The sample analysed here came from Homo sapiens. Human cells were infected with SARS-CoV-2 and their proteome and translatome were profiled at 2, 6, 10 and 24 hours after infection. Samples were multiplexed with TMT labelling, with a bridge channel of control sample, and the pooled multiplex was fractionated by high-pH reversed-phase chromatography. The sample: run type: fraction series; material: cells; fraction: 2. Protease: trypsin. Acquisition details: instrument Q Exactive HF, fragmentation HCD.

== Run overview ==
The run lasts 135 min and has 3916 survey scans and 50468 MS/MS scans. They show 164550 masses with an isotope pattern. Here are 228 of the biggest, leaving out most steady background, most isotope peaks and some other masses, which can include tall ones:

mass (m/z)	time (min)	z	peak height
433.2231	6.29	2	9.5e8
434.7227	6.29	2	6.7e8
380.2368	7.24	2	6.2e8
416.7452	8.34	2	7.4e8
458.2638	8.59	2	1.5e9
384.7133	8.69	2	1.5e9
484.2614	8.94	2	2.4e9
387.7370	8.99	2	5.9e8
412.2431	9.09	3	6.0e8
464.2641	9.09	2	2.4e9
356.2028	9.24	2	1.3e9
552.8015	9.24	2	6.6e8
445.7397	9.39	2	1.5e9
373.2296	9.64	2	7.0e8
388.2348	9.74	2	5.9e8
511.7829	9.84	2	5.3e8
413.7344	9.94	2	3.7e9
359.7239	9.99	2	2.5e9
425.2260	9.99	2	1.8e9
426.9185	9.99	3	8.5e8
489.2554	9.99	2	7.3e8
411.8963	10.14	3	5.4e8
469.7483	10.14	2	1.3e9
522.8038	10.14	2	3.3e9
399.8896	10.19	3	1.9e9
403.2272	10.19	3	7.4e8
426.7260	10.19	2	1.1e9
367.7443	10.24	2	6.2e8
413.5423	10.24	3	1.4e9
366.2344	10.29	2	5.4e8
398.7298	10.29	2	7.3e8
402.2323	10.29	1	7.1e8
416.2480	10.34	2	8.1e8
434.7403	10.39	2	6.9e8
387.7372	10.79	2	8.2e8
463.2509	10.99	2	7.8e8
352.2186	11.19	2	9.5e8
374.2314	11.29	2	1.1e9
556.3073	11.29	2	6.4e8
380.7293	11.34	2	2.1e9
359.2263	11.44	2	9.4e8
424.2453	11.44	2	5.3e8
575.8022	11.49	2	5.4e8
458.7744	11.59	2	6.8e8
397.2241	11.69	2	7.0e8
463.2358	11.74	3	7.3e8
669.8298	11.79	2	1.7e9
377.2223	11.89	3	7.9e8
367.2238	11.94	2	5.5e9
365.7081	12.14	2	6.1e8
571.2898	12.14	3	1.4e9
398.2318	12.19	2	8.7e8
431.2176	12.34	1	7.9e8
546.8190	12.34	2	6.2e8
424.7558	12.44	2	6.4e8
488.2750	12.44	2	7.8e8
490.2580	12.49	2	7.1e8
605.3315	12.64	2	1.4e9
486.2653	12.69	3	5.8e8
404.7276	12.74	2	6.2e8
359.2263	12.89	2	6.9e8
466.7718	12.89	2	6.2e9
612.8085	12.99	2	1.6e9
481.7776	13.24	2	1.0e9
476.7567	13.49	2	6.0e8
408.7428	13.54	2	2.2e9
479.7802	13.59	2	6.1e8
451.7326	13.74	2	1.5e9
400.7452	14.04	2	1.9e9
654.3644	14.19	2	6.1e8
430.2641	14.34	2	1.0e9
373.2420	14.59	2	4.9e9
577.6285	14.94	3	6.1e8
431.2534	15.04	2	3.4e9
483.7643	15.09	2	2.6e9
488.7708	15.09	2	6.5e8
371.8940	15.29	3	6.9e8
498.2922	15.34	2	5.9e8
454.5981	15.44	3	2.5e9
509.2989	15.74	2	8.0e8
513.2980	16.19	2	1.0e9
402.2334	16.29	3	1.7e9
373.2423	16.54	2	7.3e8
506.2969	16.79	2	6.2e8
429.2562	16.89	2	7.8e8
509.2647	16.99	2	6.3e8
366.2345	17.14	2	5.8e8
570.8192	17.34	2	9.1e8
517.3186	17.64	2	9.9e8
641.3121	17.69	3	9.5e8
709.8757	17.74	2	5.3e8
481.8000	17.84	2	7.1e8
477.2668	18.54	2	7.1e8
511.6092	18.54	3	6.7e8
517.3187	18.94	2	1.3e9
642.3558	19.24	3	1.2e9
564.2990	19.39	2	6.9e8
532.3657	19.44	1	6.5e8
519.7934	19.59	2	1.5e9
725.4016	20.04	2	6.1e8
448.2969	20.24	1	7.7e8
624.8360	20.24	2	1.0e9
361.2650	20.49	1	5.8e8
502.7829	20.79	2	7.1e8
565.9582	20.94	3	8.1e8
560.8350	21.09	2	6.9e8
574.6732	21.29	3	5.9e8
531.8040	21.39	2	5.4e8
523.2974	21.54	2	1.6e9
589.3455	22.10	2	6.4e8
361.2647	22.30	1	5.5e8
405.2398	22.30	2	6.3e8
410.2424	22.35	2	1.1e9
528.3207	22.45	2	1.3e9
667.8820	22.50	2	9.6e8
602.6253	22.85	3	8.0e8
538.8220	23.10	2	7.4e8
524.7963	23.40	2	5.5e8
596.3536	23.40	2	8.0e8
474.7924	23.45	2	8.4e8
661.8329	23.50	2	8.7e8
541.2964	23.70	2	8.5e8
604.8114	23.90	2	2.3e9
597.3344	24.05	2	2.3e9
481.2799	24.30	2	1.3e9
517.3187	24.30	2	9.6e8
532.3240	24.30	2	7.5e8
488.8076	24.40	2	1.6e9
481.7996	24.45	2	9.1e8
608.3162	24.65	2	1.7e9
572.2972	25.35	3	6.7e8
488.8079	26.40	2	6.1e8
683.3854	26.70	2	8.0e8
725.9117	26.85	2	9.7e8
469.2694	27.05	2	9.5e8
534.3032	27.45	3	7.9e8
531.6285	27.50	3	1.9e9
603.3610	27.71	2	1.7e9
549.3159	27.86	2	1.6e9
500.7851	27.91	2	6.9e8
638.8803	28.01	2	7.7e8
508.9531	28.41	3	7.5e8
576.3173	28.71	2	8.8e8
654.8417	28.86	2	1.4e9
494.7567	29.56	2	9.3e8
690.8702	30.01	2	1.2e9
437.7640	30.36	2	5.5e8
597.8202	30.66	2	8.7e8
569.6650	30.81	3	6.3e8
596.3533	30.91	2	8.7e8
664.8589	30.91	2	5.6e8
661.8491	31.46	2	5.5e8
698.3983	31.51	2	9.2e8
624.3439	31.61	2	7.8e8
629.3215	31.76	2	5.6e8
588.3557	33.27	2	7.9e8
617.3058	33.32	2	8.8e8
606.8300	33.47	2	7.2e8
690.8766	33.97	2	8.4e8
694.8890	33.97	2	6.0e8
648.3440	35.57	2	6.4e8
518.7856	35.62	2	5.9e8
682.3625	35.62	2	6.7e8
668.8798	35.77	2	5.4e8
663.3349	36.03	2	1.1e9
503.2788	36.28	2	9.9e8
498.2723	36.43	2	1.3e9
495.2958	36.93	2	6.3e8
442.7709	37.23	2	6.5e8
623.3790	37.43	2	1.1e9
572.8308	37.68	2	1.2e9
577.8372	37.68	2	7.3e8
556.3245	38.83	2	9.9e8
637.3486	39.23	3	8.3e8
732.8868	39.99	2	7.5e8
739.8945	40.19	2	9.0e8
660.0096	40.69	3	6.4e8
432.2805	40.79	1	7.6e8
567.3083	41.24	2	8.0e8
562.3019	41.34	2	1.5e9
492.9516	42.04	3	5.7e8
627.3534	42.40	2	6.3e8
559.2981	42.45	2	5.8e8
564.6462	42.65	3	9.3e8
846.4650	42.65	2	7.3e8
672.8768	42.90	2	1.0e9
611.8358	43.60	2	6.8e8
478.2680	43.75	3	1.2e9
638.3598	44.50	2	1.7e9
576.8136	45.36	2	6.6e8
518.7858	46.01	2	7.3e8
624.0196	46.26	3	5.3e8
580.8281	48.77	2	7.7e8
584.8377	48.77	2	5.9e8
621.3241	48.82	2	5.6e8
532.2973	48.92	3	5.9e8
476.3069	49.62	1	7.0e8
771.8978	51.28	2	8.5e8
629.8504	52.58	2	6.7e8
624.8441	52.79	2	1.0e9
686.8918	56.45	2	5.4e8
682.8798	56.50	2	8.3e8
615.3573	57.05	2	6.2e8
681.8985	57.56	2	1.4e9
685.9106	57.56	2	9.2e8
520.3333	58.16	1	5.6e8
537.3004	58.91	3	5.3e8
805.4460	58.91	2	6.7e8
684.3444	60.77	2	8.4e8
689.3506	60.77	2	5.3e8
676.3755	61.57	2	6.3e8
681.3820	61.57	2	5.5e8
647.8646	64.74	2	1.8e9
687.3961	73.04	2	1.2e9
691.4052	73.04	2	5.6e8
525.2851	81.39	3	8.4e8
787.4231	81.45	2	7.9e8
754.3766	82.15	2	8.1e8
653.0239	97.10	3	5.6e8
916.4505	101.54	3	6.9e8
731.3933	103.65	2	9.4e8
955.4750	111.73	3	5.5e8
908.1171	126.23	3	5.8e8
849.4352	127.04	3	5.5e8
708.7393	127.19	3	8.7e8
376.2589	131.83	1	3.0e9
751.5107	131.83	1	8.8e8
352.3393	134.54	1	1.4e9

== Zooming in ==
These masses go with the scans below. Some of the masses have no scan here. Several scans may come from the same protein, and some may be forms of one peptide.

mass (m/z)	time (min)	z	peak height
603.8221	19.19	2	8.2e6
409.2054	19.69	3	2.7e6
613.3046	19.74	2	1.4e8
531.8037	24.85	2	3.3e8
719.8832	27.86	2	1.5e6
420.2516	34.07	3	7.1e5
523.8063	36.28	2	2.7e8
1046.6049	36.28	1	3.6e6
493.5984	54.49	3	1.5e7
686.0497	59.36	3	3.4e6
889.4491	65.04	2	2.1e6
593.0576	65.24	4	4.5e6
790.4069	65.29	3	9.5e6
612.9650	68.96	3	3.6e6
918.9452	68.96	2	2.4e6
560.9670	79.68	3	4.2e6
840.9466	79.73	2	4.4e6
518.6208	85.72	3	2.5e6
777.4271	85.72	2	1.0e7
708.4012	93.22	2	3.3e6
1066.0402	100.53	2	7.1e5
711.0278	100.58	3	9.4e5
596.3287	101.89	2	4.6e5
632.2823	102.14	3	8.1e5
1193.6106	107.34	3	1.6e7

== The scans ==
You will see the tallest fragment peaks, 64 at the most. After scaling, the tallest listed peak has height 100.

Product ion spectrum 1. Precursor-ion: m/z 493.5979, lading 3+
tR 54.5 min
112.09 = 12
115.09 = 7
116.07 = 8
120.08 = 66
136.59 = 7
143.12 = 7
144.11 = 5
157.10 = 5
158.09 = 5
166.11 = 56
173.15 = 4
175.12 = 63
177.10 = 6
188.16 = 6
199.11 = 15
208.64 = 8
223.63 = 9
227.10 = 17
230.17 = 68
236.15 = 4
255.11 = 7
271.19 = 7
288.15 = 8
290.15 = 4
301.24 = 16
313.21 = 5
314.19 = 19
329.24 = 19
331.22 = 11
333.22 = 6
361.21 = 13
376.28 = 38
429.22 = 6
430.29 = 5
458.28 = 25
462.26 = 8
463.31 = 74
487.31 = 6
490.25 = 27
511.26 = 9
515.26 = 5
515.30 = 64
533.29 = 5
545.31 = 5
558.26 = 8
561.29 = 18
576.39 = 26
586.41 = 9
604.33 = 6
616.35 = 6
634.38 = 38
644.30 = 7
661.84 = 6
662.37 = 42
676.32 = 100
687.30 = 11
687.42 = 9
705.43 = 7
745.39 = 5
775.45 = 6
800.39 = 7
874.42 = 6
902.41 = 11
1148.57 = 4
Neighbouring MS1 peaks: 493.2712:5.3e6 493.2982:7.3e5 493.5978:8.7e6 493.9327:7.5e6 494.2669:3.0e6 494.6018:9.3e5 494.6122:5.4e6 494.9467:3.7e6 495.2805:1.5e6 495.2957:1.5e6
Fragment ions: {"230.17": "intact tag", "120.08": "immonium F", "515.30": "b3", "175.12": "y1", "166.11": "y2++", "662.37": "b4", "634.38": "a4", "458.28": "b2", "314.19": "y2-NH3", "329.24": "b1", "301.24": "a1", "112.09": "immonium R-NH3", "331.22": "y2", "687.30": "y5-NH3", "223.63": "y3++", "511.26": "y8++", "288.15": "y4++", "558.26": "y4-NH3", "800.39": "y6-NH3", "775.45": "b5", "487.31": "a3", "429.22": "y3-NH3", "313.21": "y2-H2O", "430.29": "a2", "158.09": "y1-NH3", "1148.57": "b8"}
Candidate peptides:
* (tmt)-VEGFLEEDRR (99%)

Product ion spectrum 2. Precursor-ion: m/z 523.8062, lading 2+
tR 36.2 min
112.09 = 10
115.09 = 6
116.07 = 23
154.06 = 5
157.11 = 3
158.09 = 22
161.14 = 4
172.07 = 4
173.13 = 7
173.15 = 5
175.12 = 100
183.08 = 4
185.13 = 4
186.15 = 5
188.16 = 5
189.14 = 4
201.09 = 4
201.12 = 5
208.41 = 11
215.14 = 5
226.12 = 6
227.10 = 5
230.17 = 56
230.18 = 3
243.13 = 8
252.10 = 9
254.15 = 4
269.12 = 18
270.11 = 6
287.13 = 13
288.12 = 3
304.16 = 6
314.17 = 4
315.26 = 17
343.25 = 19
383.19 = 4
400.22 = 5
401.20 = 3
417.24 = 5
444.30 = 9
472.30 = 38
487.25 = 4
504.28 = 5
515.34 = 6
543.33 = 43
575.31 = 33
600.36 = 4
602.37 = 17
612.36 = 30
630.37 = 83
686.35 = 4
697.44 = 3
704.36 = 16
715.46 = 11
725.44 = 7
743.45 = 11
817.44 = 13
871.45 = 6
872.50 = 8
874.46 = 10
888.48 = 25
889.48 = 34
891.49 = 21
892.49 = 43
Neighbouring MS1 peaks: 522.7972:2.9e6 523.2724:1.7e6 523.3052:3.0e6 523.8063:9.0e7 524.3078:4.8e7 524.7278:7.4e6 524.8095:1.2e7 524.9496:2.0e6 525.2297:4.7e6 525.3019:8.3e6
Fragment ions: {"175.12": "y1", "630.37": "b4", "230.17": "intact tag", "543.33": "b3", "472.30": "b2", "575.31": "y5", "612.36": "b4-H2O", "158.09": "y1-NH3", "343.25": "b1", "602.37": "a4", "315.26": "a1", "704.36": "y6", "287.13": "y2-NH3", "715.46": "a5", "743.45": "b5", "112.09": "immonium R-NH3", "444.30": "a2", "872.50": "b6", "243.13": "IE internal", "725.44": "b5-H2O", "173.13": "SI-CO internal", "515.34": "a3", "270.11": "EAS-H2O internal", "304.16": "y2", "504.28": "y4", "400.22": "y3-NH3", "417.24": "y3", "201.12": "SI internal", "215.14": "IE-CO internal", "183.08": "EA-H2O internal", "686.35": "y6-H2O", "201.09": "EA internal", "487.25": "y4-NH3", "288.12": "EAS internal", "157.11": "y1-H2O", "401.20": "EASI internal"}
Candidate peptides:
* (tmt)-LEASIER (85%)
* (tmt)-IEASLER (15%)

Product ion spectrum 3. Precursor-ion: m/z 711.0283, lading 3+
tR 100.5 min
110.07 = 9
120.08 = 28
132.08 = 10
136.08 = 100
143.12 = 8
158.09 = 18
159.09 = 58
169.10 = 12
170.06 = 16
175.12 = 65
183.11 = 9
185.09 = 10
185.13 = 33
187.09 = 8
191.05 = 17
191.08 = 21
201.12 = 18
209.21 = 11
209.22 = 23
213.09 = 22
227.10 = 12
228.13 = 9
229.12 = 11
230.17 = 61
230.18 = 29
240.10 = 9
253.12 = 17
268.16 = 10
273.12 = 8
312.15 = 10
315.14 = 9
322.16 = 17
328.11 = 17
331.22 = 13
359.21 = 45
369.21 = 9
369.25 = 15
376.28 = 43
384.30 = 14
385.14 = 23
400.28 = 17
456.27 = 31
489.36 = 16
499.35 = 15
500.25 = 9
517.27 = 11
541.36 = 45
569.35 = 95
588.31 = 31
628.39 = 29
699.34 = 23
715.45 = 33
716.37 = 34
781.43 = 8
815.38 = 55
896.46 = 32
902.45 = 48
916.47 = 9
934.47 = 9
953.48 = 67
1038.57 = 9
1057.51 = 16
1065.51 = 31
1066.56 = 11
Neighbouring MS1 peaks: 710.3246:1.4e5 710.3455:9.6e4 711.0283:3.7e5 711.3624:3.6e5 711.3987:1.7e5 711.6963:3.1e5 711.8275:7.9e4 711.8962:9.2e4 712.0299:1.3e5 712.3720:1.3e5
Fragment ions: {"136.08": "immonium Y", "569.35": "b3", "953.48": "b7", "175.12": "y1", "230.17": "intact tag", "159.09": "immonium W", "902.45": "y7", "359.21": "b1", "541.36": "a3", "716.37": "y6", "896.46": "b6", "456.27": "b2", "588.31": "y5", "1065.51": "y8", "699.34": "y6-NH3", "385.14": "PDDG internal", "213.09": "PD internal", "158.09": "y1-NH3", "201.12": "LD-CO internal", "328.11": "PDD internal", "331.22": "a1", "1066.56": "b8", "229.12": "LD internal", "517.27": "y4", "185.09": "PD-CO internal", "1038.57": "a8", "315.14": "WQ internal", "228.13": "NL internal", "500.25": "y4-NH3", "781.43": "b5", "273.12": "y2-NH3"}
Candidate peptides:
* (tmt)-EPIPDDGIYWQANLDR (99%)

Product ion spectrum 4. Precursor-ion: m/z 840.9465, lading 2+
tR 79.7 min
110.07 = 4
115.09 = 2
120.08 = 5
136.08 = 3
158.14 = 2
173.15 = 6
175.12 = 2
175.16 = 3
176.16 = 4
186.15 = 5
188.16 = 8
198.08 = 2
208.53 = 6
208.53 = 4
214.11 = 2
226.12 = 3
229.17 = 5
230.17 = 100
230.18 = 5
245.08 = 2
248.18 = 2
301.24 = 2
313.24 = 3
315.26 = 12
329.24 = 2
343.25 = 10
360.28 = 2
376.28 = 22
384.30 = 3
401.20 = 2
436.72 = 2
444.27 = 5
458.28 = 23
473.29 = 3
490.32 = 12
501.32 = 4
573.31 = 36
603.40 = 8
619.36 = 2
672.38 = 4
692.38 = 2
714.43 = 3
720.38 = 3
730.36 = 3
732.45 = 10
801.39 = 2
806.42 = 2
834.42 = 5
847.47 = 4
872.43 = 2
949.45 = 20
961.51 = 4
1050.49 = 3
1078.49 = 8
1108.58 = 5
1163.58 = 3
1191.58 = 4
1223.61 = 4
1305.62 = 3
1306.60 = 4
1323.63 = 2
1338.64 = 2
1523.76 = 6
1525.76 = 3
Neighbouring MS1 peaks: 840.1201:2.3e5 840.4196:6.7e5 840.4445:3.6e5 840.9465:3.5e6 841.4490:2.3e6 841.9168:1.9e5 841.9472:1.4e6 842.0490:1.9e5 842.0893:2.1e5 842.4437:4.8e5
Fragment ions: {"230.17": "intact tag", "573.31": "b3", "458.28": "b2", "376.28": "y1", "949.45": "b6", "490.32": "y2", "315.26": "a1", "343.25": "b1", "732.45": "y4", "603.40": "y3", "1078.49": "b7", "120.08": "immonium F", "1108.58": "y7", "834.42": "b5", "847.47": "y5", "1191.58": "b8", "961.51": "y6", "1223.61": "y8", "720.38": "b4", "714.43": "y4-H2O", "473.29": "y2-NH3", "1305.62": "b9", "1050.49": "a7", "1163.58": "a8", "692.38": "a4", "806.42": "a5", "1338.64": "y9", "245.08": "DE internal"}
Candidate peptides:
* (tmt)-IDDFNDELNK(tmt) (99%)

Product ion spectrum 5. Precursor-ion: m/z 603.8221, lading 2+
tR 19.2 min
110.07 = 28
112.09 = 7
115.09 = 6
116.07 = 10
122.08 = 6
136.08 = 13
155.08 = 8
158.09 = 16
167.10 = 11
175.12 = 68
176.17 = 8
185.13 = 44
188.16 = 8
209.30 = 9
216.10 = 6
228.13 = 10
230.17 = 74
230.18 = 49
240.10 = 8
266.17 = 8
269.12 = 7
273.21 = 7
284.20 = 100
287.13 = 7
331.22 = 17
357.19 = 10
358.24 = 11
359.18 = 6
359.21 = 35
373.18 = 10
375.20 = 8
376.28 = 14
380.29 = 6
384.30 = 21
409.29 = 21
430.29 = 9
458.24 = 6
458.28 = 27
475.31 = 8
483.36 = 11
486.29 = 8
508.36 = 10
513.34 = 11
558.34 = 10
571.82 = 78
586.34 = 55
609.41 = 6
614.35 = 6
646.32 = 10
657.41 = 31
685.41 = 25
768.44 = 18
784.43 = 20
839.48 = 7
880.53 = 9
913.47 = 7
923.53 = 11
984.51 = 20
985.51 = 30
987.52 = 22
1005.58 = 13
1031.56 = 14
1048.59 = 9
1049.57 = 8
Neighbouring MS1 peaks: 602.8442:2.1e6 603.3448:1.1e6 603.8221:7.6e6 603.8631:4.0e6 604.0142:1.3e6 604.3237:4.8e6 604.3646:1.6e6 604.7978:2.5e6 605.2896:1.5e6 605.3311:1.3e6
Fragment ions: {"571.82": "parent-CH4SO++", "230.17": "intact tag", "175.12": "y1", "586.34": "b3", "359.21": "b1", "657.41": "a4", "458.28": "b2", "685.41": "b4", "784.43": "y7-CH4SO", "768.44": "b5-CH4SO", "331.22": "a1", "158.09": "y1-NH3", "357.19": "y3-H2O", "558.34": "a3", "430.29": "a2", "375.20": "y3", "112.09": "immonium R-NH3", "287.13": "y2-NH3", "839.48": "b6-CH4SO", "458.24": "y4-CH4SO"}
Candidate peptides:
* (tmt)-EVQVM(ox)AER (99%)

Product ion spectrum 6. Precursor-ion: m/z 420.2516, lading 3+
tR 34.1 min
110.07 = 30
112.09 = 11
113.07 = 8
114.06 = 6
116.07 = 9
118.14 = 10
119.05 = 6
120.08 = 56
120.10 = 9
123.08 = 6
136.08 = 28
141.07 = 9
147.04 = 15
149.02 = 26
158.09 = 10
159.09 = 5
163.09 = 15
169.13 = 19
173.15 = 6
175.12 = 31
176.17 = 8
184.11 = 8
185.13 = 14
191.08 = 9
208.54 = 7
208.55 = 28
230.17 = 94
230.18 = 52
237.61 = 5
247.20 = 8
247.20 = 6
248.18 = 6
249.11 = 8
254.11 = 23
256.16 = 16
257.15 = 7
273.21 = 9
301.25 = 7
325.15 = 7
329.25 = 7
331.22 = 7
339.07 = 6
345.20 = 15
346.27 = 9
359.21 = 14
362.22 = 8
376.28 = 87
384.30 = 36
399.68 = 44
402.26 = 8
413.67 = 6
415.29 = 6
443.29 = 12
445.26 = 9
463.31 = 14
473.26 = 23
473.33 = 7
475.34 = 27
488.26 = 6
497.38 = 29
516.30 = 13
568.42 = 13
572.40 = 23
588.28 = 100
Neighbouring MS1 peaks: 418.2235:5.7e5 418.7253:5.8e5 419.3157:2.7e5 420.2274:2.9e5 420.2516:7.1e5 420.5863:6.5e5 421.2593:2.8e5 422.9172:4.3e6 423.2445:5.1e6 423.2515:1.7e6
Fragment ions: {"588.28": "b3", "230.17": "intact tag", "376.28": "y1", "475.34": "y2", "572.40": "y3", "473.26": "b2", "345.20": "b1", "445.26": "a2"}
Candidate peptides:
* (tmt)-DQDVPVK(tmt) (99%)

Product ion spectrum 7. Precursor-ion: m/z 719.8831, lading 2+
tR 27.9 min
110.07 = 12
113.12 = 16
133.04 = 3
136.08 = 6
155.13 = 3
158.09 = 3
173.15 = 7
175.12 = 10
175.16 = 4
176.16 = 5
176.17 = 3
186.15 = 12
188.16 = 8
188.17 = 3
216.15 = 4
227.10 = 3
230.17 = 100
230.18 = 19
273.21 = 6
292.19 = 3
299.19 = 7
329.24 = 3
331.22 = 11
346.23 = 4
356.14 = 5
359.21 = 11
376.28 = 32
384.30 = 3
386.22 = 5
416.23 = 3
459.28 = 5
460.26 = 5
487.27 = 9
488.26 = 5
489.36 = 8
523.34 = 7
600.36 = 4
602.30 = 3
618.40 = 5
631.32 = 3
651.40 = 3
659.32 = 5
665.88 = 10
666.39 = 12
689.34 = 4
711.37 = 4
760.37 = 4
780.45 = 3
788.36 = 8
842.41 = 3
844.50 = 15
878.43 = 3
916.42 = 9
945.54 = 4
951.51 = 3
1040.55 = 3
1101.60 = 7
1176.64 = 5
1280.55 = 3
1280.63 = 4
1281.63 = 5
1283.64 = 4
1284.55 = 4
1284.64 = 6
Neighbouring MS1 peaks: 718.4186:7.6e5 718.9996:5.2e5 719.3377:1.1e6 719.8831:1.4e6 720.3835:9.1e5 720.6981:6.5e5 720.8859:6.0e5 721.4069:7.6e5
Fragment ions: {"230.17": "intact tag", "376.28": "y1", "359.21": "b1", "331.22": "a1", "916.42": "b6", "788.36": "b5", "523.34": "y2", "659.32": "b4", "488.26": "b2", "460.26": "a2", "760.37": "a5", "711.37": "parent-NH3++", "651.40": "y3", "951.51": "y6", "631.32": "a4", "780.45": "y4"}
Candidate peptides:
* (tmt)-EEGNEQFK(tmt) (99%)

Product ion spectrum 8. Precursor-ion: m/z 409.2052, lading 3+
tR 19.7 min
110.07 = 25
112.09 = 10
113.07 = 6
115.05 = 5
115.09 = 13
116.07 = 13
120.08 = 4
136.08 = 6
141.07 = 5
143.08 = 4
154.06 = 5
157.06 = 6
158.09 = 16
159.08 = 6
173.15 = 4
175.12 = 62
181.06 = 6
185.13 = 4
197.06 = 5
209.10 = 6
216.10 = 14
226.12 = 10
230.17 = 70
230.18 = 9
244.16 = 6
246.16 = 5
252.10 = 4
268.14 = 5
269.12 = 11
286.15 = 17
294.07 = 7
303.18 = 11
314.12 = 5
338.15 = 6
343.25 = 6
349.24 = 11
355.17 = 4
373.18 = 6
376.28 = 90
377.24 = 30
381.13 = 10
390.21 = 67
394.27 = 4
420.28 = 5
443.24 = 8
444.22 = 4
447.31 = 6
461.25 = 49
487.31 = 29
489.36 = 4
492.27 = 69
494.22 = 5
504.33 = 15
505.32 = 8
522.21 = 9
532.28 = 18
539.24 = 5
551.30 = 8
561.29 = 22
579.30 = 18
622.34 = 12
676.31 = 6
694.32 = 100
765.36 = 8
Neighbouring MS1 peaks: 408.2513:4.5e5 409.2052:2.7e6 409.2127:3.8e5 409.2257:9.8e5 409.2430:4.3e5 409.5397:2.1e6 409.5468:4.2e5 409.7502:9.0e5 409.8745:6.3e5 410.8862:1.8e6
Fragment ions: {"694.32": "b4", "230.17": "intact tag", "492.27": "b2", "390.21": "y3", "175.12": "y1", "461.25": "y4", "377.24": "b1", "561.29": "b3-H2O", "579.30": "b3", "532.28": "y5", "286.15": "y2-NH3", "158.09": "y1-NH3", "216.10": "SQ internal", "115.09": "AA-CO internal", "303.18": "y2", "349.24": "a1", "112.09": "immonium R-NH3", "765.36": "b5", "551.30": "a3", "443.24": "y4-H2O", "159.08": "AS internal", "373.18": "y3-NH3", "676.31": "b4-H2O", "141.07": "AS-H2O internal", "120.08": "immonium F", "444.22": "y4-NH3", "143.08": "AA internal"}
Candidate peptides:
* (tmt)-FDSDAASQR (99%)

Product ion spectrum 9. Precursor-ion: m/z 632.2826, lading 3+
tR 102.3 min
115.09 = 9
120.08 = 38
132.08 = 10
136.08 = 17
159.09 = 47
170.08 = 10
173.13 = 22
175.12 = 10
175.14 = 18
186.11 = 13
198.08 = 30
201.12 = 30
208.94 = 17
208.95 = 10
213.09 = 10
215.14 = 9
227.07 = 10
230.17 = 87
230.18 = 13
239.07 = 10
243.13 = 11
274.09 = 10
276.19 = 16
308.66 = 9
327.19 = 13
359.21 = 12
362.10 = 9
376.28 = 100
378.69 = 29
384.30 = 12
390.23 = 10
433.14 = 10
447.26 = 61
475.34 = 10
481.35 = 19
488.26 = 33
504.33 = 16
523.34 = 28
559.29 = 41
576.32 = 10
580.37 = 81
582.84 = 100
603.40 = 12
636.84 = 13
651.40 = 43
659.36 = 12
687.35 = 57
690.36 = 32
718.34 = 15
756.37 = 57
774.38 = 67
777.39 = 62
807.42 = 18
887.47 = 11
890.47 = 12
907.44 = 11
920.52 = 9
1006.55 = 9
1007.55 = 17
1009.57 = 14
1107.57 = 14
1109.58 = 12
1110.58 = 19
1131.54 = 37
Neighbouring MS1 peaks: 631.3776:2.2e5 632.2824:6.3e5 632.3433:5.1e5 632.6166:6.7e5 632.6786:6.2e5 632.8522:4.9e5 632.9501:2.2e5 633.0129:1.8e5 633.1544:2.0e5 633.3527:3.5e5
Fragment ions: -
Candidate peptides: no confident match
Several fragments fit a peptide of similar m/z: (tmt)-EEAQSLEDLAGFK(tmt) (3+), giving y1 376.28, b2 488.26, y2 523.34, b3 559.29, y3 580.37, y4 651.40, b4 687.35, b5 774.38, b6 887.47, b8 1131.54

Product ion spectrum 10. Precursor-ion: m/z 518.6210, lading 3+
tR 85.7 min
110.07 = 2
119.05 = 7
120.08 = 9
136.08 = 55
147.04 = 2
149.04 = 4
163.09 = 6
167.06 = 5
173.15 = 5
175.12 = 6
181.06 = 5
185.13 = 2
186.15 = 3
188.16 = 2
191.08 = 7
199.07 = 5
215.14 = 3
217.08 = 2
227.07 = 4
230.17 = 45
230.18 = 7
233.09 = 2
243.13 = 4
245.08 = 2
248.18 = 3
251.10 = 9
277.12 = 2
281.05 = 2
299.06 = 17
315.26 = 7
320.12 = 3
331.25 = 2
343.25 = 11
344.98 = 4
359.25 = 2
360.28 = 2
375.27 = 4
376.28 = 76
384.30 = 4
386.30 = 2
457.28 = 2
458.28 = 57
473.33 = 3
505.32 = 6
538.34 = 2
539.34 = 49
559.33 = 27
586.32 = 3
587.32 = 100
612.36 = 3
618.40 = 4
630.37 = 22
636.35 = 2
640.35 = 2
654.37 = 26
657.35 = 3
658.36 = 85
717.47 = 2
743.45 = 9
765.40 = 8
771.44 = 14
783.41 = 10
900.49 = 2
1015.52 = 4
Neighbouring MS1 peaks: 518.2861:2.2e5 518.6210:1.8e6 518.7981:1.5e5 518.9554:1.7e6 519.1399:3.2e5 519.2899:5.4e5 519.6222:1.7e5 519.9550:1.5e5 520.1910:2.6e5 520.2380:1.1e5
Fragment ions: {"587.32": "b3", "658.36": "b4", "376.28": "y1", "458.28": "b2", "136.08": "immonium Y", "539.34": "y2", "230.17": "intact tag", "559.33": "a3", "654.37": "y3", "630.37": "a4", "771.44": "b5", "343.25": "b1", "783.41": "y4", "743.45": "a5", "765.40": "y4-H2O", "315.26": "a1", "1015.52": "b7", "227.07": "DE-H2O internal", "243.13": "LE internal", "215.14": "LE-CO internal", "359.25": "y1-NH3", "185.13": "AL internal", "245.08": "DE internal", "636.35": "y3-H2O", "640.35": "b4-H2O", "217.08": "DE-CO internal", "900.49": "b6"}
Candidate peptides:
* (tmt)-LDEALEDYK(tmt) (99%)

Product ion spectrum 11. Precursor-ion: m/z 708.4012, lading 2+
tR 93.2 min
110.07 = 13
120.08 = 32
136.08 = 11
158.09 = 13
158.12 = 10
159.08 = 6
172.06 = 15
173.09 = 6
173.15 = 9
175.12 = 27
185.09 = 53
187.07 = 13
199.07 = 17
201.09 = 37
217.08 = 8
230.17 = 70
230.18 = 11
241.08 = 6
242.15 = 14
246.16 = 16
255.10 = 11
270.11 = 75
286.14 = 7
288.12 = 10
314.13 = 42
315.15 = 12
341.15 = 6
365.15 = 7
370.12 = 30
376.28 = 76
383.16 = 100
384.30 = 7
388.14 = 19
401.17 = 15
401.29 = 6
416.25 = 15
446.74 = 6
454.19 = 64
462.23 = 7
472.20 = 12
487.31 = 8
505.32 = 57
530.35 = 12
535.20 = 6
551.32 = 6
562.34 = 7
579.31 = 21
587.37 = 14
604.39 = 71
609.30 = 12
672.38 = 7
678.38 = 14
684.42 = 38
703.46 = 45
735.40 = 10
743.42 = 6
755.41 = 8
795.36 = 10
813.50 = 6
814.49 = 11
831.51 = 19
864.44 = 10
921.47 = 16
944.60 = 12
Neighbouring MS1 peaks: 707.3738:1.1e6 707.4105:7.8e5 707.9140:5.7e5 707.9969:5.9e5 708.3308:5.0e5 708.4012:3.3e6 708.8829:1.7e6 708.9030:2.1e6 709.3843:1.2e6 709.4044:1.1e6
Fragment ions: {"383.16": "b4-H2O", "376.28": "y1", "270.11": "AES-H2O internal", "604.39": "y3", "230.17": "intact tag", "454.19": "b5-H2O", "505.32": "y2", "185.09": "b2", "703.46": "y4", "314.13": "b3", "201.09": "AE internal", "831.51": "y5", "199.07": "ES-H2O internal", "401.17": "b4", "242.15": "LQ internal", "472.20": "b5", "944.60": "y6", "814.49": "y5-NH3", "288.12": "AES internal", "487.31": "y2-H2O", "217.08": "ES internal", "286.14": "a3", "813.50": "y5-H2O", "159.08": "SA internal", "173.09": "AE-CO internal"}
Candidate peptides:
* (ac)-AAESALQVVEK(tmt) (99%)

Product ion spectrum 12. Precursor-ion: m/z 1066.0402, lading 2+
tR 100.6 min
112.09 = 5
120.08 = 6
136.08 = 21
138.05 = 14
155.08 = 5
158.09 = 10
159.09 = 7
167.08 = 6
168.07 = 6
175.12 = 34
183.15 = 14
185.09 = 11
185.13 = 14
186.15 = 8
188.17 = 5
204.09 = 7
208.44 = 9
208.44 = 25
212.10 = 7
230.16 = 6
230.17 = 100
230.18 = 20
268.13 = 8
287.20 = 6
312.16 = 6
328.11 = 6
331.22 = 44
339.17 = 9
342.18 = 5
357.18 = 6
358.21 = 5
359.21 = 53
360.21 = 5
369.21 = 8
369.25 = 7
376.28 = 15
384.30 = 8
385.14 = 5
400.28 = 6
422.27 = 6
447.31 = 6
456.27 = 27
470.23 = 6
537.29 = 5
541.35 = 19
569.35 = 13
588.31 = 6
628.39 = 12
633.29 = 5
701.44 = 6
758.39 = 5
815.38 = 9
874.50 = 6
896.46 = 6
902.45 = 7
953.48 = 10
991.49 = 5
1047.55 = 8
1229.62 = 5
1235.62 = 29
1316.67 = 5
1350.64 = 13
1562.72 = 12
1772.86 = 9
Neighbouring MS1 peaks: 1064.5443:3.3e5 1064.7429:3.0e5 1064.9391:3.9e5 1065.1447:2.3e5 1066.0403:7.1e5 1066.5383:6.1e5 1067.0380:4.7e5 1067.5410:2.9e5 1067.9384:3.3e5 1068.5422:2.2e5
Same neutral mass as scan 3, in a different charge state and at about the same time. The peaks in common include that scan's b1, b2, b3, b6, b7, y1, y5 and y7.
Fragment ions: {"230.17": "intact tag", "359.21": "b1", "331.22": "a1", "175.12": "y1", "1235.62": "y10", "456.27": "b2", "136.08": "immonium Y", "541.35": "a3", "569.35": "b3", "1350.64": "y11", "1562.72": "y13", "158.09": "y1-NH3", "953.48": "b7", "1772.86": "y15", "902.45": "y7", "159.09": "immonium W", "896.46": "b6", "328.11": "PDD internal", "588.31": "y5", "112.09": "immonium R-NH3", "1229.62": "b9", "385.14": "PDDG internal"}
Candidate peptides:
* (tmt)-EPIPDDGIYWQANLDR (99%)

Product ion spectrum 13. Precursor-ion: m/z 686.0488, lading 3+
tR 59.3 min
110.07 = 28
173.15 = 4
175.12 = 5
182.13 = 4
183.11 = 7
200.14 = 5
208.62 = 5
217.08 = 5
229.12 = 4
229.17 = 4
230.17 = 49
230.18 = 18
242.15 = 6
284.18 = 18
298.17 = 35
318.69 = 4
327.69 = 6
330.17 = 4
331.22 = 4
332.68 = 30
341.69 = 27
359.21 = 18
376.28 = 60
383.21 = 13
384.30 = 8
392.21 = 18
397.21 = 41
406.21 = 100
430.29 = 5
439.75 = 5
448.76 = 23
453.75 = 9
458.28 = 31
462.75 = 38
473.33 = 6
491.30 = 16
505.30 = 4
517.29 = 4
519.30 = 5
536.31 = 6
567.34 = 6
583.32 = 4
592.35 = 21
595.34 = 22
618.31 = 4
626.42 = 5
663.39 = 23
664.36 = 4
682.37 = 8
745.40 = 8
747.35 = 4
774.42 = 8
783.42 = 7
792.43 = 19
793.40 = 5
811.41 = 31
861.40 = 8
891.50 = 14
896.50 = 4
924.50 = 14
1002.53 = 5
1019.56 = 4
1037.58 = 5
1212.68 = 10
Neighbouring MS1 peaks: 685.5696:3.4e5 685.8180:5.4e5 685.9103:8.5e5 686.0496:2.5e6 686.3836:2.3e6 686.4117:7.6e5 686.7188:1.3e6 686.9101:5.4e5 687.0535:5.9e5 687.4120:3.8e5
Fragment ions: {"406.21": "b5++", "376.28": "y1", "230.17": "intact tag", "397.21": "b5-H2O++", "462.75": "b6++", "298.17": "b3++", "458.28": "b2", "811.41": "b5", "332.68": "b4-H2O++", "110.07": "immonium H", "341.69": "b4++", "663.39": "y4", "595.34": "b3", "592.35": "y3", "792.43": "y5", "359.21": "b1", "491.30": "y2", "924.50": "b6", "891.50": "y6", "453.75": "b6-H2O++", "682.37": "b4", "774.42": "y5-H2O", "783.42": "b12++", "242.15": "IQ internal", "567.34": "a3", "217.08": "SE internal", "793.40": "b5-H2O", "430.29": "a2", "519.30": "b7++", "1002.53": "y7-NH3", "1037.58": "b7", "229.12": "VE internal", "896.50": "a6", "1019.56": "y7", "331.22": "a1", "583.32": "b8++", "330.17": "SEI internal", "664.36": "b4-H2O"}
Candidate peptides:
* (tmt)-EVHSEIIQVEATDK(tmt) (99%)

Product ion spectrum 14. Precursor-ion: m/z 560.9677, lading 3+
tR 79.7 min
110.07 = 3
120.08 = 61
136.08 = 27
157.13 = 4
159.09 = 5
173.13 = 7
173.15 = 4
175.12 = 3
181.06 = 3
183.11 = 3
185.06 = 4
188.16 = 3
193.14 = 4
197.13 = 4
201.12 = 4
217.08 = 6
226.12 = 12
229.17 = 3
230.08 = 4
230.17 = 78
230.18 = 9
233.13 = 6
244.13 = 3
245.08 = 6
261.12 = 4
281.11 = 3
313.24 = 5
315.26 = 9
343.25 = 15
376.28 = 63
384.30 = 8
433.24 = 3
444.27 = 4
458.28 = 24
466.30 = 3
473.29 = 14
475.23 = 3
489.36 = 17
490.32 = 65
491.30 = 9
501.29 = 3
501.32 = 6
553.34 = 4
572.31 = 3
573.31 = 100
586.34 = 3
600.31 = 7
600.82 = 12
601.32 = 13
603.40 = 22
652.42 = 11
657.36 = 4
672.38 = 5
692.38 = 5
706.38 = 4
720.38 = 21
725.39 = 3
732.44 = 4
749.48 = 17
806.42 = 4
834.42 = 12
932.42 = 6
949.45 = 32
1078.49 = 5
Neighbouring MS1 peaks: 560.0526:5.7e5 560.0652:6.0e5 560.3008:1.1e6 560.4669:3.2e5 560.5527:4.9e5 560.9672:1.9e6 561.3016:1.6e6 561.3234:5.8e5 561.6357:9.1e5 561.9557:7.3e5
The same neutral mass as scan 4, at another charge and at about the same time. Shared peaks include that scan's b4, b5, b6, b7, y1, y2, y3 and y4.
Fragment ions: {"573.31": "b3", "230.17": "intact tag", "490.32": "y2", "376.28": "y1", "120.08": "immonium F", "949.45": "b6", "458.28": "b2", "603.40": "y3", "720.38": "b4", "343.25": "b1", "473.29": "y2-NH3", "834.42": "b5", "315.26": "a1", "245.08": "DE internal", "932.42": "b6-NH3", "217.08": "DE-CO internal", "692.38": "a4", "1078.49": "b7", "806.42": "a5", "732.44": "y4", "230.08": "ND internal"}
Candidate peptides:
* (tmt)-IDDFNDELNK(tmt) (99%)

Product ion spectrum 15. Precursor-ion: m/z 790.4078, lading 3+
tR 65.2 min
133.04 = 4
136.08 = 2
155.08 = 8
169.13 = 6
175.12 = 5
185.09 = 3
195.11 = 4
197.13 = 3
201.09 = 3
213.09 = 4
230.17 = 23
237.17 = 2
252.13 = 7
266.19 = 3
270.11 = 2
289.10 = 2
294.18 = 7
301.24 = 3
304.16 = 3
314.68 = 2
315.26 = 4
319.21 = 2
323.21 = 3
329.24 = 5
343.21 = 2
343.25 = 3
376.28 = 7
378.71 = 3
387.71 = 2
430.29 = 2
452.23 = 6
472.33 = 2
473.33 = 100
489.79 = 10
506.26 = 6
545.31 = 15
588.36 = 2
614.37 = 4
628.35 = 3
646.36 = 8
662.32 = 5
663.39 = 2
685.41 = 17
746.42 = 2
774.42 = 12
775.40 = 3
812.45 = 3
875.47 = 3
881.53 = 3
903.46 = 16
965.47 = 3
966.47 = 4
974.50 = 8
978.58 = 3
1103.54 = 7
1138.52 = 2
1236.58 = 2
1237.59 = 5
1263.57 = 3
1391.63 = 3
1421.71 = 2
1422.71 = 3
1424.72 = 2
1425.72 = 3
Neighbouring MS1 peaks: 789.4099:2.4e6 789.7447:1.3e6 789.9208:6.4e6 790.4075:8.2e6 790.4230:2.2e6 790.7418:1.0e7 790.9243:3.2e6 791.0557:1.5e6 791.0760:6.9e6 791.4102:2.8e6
Fragment ions: {"473.33": "y2", "230.17": "intact tag", "685.41": "y4", "903.46": "b6", "545.31": "b3", "774.42": "b5", "489.79": "y7++", "155.08": "GP internal", "974.50": "b7", "646.36": "b4", "1103.54": "b8", "294.18": "PPV internal", "376.28": "y1", "252.13": "GPP internal", "169.13": "PV-CO internal", "506.26": "PPVPD internal", "329.24": "b1", "213.09": "PD internal", "195.11": "PP internal", "133.04": "immonium C(cam)", "875.47": "a6", "197.13": "PV internal", "1263.57": "b9", "881.53": "y6", "301.24": "a1", "978.58": "y7", "628.35": "b4-H2O", "185.09": "PD-CO internal", "201.09": "EA internal", "1391.63": "b11", "430.29": "b2", "746.42": "a5", "289.10": "C(cam)AG internal", "343.21": "y4++", "588.36": "y3", "237.17": "y2++"}
Candidate peptides:
* (tmt)-VTDTQEAEC(cam)AGPPVPDPK(tmt) (99%)

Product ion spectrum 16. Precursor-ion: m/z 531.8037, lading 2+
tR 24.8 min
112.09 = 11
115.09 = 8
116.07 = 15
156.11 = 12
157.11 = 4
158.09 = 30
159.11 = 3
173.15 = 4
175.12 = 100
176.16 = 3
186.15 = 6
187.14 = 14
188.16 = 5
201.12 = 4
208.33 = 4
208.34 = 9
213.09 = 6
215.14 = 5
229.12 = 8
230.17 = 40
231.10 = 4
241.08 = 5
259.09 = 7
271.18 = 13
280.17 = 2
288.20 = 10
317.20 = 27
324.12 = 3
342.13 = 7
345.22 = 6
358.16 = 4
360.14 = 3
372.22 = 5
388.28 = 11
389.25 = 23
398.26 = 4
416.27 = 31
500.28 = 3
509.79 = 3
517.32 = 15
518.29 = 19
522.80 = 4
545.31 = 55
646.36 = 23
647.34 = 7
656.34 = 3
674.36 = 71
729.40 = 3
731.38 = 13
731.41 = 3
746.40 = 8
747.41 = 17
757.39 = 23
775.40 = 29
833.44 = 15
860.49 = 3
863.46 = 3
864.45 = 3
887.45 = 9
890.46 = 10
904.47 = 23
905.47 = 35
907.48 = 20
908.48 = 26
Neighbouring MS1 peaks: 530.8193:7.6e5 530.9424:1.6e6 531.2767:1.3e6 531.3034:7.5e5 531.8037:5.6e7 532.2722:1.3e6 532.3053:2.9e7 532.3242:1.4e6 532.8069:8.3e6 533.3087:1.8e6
Fragment ions: {"175.12": "y1", "674.36": "b4", "545.31": "b3", "230.17": "intact tag", "416.27": "b2", "158.09": "y1-NH3", "775.40": "b5", "317.20": "b1", "757.39": "b5-H2O", "389.25": "y3", "646.36": "a4", "518.29": "y4", "747.41": "a5", "517.32": "a3", "187.14": "TL-CO internal", "271.18": "y2-NH3", "388.28": "a2", "112.09": "immonium R-NH3", "288.20": "y2", "229.12": "VE internal", "746.40": "y6", "259.09": "EE internal", "647.34": "y5", "342.13": "EET-H2O internal", "213.09": "ET-H2O internal", "215.14": "TL internal", "372.22": "y3-NH3", "241.08": "EE-H2O internal", "398.26": "b2-H2O", "157.11": "y1-H2O", "522.80": "parent-H2O++", "358.16": "VEE internal", "201.12": "VE-CO internal", "231.10": "ET internal", "360.14": "EET internal", "500.28": "y4-H2O", "656.34": "b4-H2O"}
Candidate peptides:
* (tmt)-SVEETLR (50%)
* (tmt)-SVEETIR (50%)

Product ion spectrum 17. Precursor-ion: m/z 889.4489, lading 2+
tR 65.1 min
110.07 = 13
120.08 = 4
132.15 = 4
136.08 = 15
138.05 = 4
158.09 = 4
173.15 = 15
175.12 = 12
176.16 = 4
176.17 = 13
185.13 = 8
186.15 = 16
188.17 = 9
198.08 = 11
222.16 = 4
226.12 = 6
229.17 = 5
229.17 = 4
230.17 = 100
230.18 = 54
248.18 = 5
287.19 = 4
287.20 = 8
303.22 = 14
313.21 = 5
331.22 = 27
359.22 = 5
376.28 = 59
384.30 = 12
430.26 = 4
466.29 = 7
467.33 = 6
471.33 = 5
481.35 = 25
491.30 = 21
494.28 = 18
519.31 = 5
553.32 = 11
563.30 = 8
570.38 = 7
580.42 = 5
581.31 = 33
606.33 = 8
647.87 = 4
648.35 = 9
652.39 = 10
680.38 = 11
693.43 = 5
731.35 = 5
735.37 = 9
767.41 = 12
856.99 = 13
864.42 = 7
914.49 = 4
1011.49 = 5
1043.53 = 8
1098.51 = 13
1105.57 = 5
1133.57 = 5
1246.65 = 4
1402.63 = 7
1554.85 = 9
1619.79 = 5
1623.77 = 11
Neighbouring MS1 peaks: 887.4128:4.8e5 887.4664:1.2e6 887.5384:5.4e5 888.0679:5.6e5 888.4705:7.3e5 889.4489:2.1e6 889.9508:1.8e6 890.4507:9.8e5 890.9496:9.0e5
Fragment ions: {"230.17": "intact tag", "376.28": "y1", "581.31": "b3", "331.22": "b1", "491.30": "y2", "494.28": "b2", "136.08": "immonium Y", "303.22": "a1", "1098.51": "y7", "767.41": "b5", "553.32": "a3", "680.38": "b4", "652.39": "a4", "735.37": "y4", "1043.53": "b7", "563.30": "b3-H2O", "606.33": "y3", "1402.63": "b10", "466.29": "a2", "864.42": "y5", "1011.49": "y6", "120.08": "immonium F", "914.49": "b6"}
Candidate peptides:
* (tmt)-TYSVSFEEDDK(tmt) (99%)

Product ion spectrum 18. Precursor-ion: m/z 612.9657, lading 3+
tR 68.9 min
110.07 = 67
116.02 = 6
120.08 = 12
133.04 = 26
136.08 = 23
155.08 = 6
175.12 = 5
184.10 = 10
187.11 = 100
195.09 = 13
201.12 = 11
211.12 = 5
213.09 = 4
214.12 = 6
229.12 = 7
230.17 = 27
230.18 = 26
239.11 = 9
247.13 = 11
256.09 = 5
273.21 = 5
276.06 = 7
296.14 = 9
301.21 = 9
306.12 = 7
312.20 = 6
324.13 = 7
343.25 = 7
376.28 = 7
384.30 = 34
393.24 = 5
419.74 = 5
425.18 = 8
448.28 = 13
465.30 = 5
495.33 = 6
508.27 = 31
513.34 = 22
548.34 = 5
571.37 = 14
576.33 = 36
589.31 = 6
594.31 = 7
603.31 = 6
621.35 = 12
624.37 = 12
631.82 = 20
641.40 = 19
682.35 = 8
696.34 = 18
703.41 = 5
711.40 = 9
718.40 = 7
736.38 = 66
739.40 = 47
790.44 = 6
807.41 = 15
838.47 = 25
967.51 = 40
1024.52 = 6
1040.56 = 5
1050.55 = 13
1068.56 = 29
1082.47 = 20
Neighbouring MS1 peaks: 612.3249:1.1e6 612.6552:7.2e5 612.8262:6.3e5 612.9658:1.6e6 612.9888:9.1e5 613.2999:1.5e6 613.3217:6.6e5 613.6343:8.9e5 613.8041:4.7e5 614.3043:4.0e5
Fragment ions: {"187.11": "y2", "110.07": "immonium H", "739.40": "b4", "967.51": "b6", "576.33": "b3", "1068.56": "b7", "230.17": "intact tag", "133.04": "immonium C(cam)", "838.47": "b5", "136.08": "immonium Y", "631.82": "b9++", "696.34": "b10++", "195.09": "HG internal", "1050.55": "b7-H2O", "448.28": "b2", "120.08": "immonium F", "201.12": "VE-CO internal", "301.21": "b1", "239.11": "TH internal", "711.40": "a4", "296.14": "THG internal", "425.18": "ETHG internal", "324.13": "HGE internal", "229.12": "VE internal", "306.12": "HGE-H2O internal", "594.31": "b8-H2O++", "603.31": "b8++", "548.34": "a3", "1040.56": "a7", "273.21": "a1", "211.12": "TH-CO internal"}
Candidate peptides:
* (tmt)-AFQYVETHGEVC(cam)PA (99%)

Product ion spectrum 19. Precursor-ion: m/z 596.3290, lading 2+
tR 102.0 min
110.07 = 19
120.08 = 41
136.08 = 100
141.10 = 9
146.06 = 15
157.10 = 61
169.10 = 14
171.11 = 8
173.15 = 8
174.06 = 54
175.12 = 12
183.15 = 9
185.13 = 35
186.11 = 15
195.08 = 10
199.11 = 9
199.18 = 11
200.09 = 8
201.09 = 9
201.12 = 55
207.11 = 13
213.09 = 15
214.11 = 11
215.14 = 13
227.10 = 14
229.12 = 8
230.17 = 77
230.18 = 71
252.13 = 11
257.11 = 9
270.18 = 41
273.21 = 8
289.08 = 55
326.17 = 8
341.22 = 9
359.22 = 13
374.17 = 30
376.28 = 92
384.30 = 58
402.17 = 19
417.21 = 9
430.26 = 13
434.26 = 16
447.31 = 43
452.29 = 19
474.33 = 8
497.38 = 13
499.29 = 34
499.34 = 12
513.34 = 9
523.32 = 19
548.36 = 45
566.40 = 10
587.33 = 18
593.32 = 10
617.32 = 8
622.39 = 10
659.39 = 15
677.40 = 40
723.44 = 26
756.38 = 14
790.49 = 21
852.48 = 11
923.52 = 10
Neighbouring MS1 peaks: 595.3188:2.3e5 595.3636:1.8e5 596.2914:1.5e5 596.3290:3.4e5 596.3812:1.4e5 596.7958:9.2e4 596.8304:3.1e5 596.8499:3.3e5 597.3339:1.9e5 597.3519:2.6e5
Fragment ions: {"376.28": "y1", "230.17": "intact tag", "289.08": "b2", "174.06": "b1", "548.36": "y3", "447.31": "y2", "677.40": "y4", "374.17": "a3", "790.49": "y5", "402.17": "b3", "452.29": "y6++", "587.33": "parent-H2O++", "659.39": "y4-H2O", "146.06": "a1"}
Candidate peptides:
* (ac)-MDIIETAK(tmt) (99%)

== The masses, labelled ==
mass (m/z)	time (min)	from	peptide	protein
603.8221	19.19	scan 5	(tmt)-EVQVM(ox)AER	NLRP2
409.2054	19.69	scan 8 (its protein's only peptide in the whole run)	(tmt)-FDSDAASQR	HLA-A (rests on one peptide)
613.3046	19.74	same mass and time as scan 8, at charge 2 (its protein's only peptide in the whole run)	(tmt)-FDSDAASQR	HLA-A (rests on one peptide)
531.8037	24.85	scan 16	(tmt)-SVEETLR (I or L uncertain)	PRDX3 (or a close relative)
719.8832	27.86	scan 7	(tmt)-EEGNEQFK(tmt)	TTC1
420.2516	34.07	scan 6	(tmt)-DQDVPVK(tmt)	FAT1
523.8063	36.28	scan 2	(tmt)-LEASIER	GNG12 (or a close relative)
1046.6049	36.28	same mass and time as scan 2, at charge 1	(tmt)-LEASIER	GNG12 (or a close relative)
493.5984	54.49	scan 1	(tmt)-VEGFLEEDRR	NLRP2 (or a close relative)
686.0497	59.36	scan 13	(tmt)-EVHSEIIQVEATDK(tmt)	FAT1
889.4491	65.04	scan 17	(tmt)-TYSVSFEEDDK(tmt)	TM9SF2
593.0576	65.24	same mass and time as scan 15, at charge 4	(tmt)-VTDTQEAEC(cam)AGPPVPDPK(tmt)	TTC1
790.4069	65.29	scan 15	(tmt)-VTDTQEAEC(cam)AGPPVPDPK(tmt)	TTC1
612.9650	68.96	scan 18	(tmt)-AFQYVETHGEVC(cam)PA	PRDX3
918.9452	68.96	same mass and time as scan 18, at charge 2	(tmt)-AFQYVETHGEVC(cam)PA	PRDX3
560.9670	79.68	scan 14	(tmt)-IDDFNDELNK(tmt)	NLRP2
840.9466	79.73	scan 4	(tmt)-IDDFNDELNK(tmt)	NLRP2
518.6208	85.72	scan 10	(tmt)-LDEALEDYK(tmt)	TTC1
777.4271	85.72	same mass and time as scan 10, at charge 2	(tmt)-LDEALEDYK(tmt)	TTC1
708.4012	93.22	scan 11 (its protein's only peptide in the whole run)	(ac)-AAESALQVVEK(tmt)	ELOA (rests on one peptide)
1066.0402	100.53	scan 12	(tmt)-EPIPDDGIYWQANLDR	POLR3C
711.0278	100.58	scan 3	(tmt)-EPIPDDGIYWQANLDR	POLR3C
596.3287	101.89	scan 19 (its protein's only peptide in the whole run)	(ac)-MDIIETAK(tmt)	SGMS2 (rests on one peptide)
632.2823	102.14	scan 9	unknown	-
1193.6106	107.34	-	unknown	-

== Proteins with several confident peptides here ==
- Scans 1, 4, 5 and 14: 3 peptides of NACHT, LRR and PYD domains-containing protein 2 (NLRP2, Q9NX02). These scans cover residues 181-188, 356-365 and 1020-1029 of its 1062 residues. 1 of the peptides could also come from a close relative.
- Scans 6 and 13: 2 peptides of Protocadherin Fat 1 (FAT1, Q14517). These scans cover residues 836-849 and 1536-1542 of its 4588 residues.
- Scans 7, 10 and 15: 3 peptides of Tetratricopeptide repeat protein 1 (TTC1, Q99614). These scans cover residues 20-37, 121-128 and 205-213 of its 292 residues.
- Scans 16 and 18: 2 peptides of Thioredoxin-dependent peroxide reductase, mitochondrial (PRDX3, P30048). These scans cover residues 208-214 and 218-231 of its 256 residues. 1 of the peptides could also come from a close relative.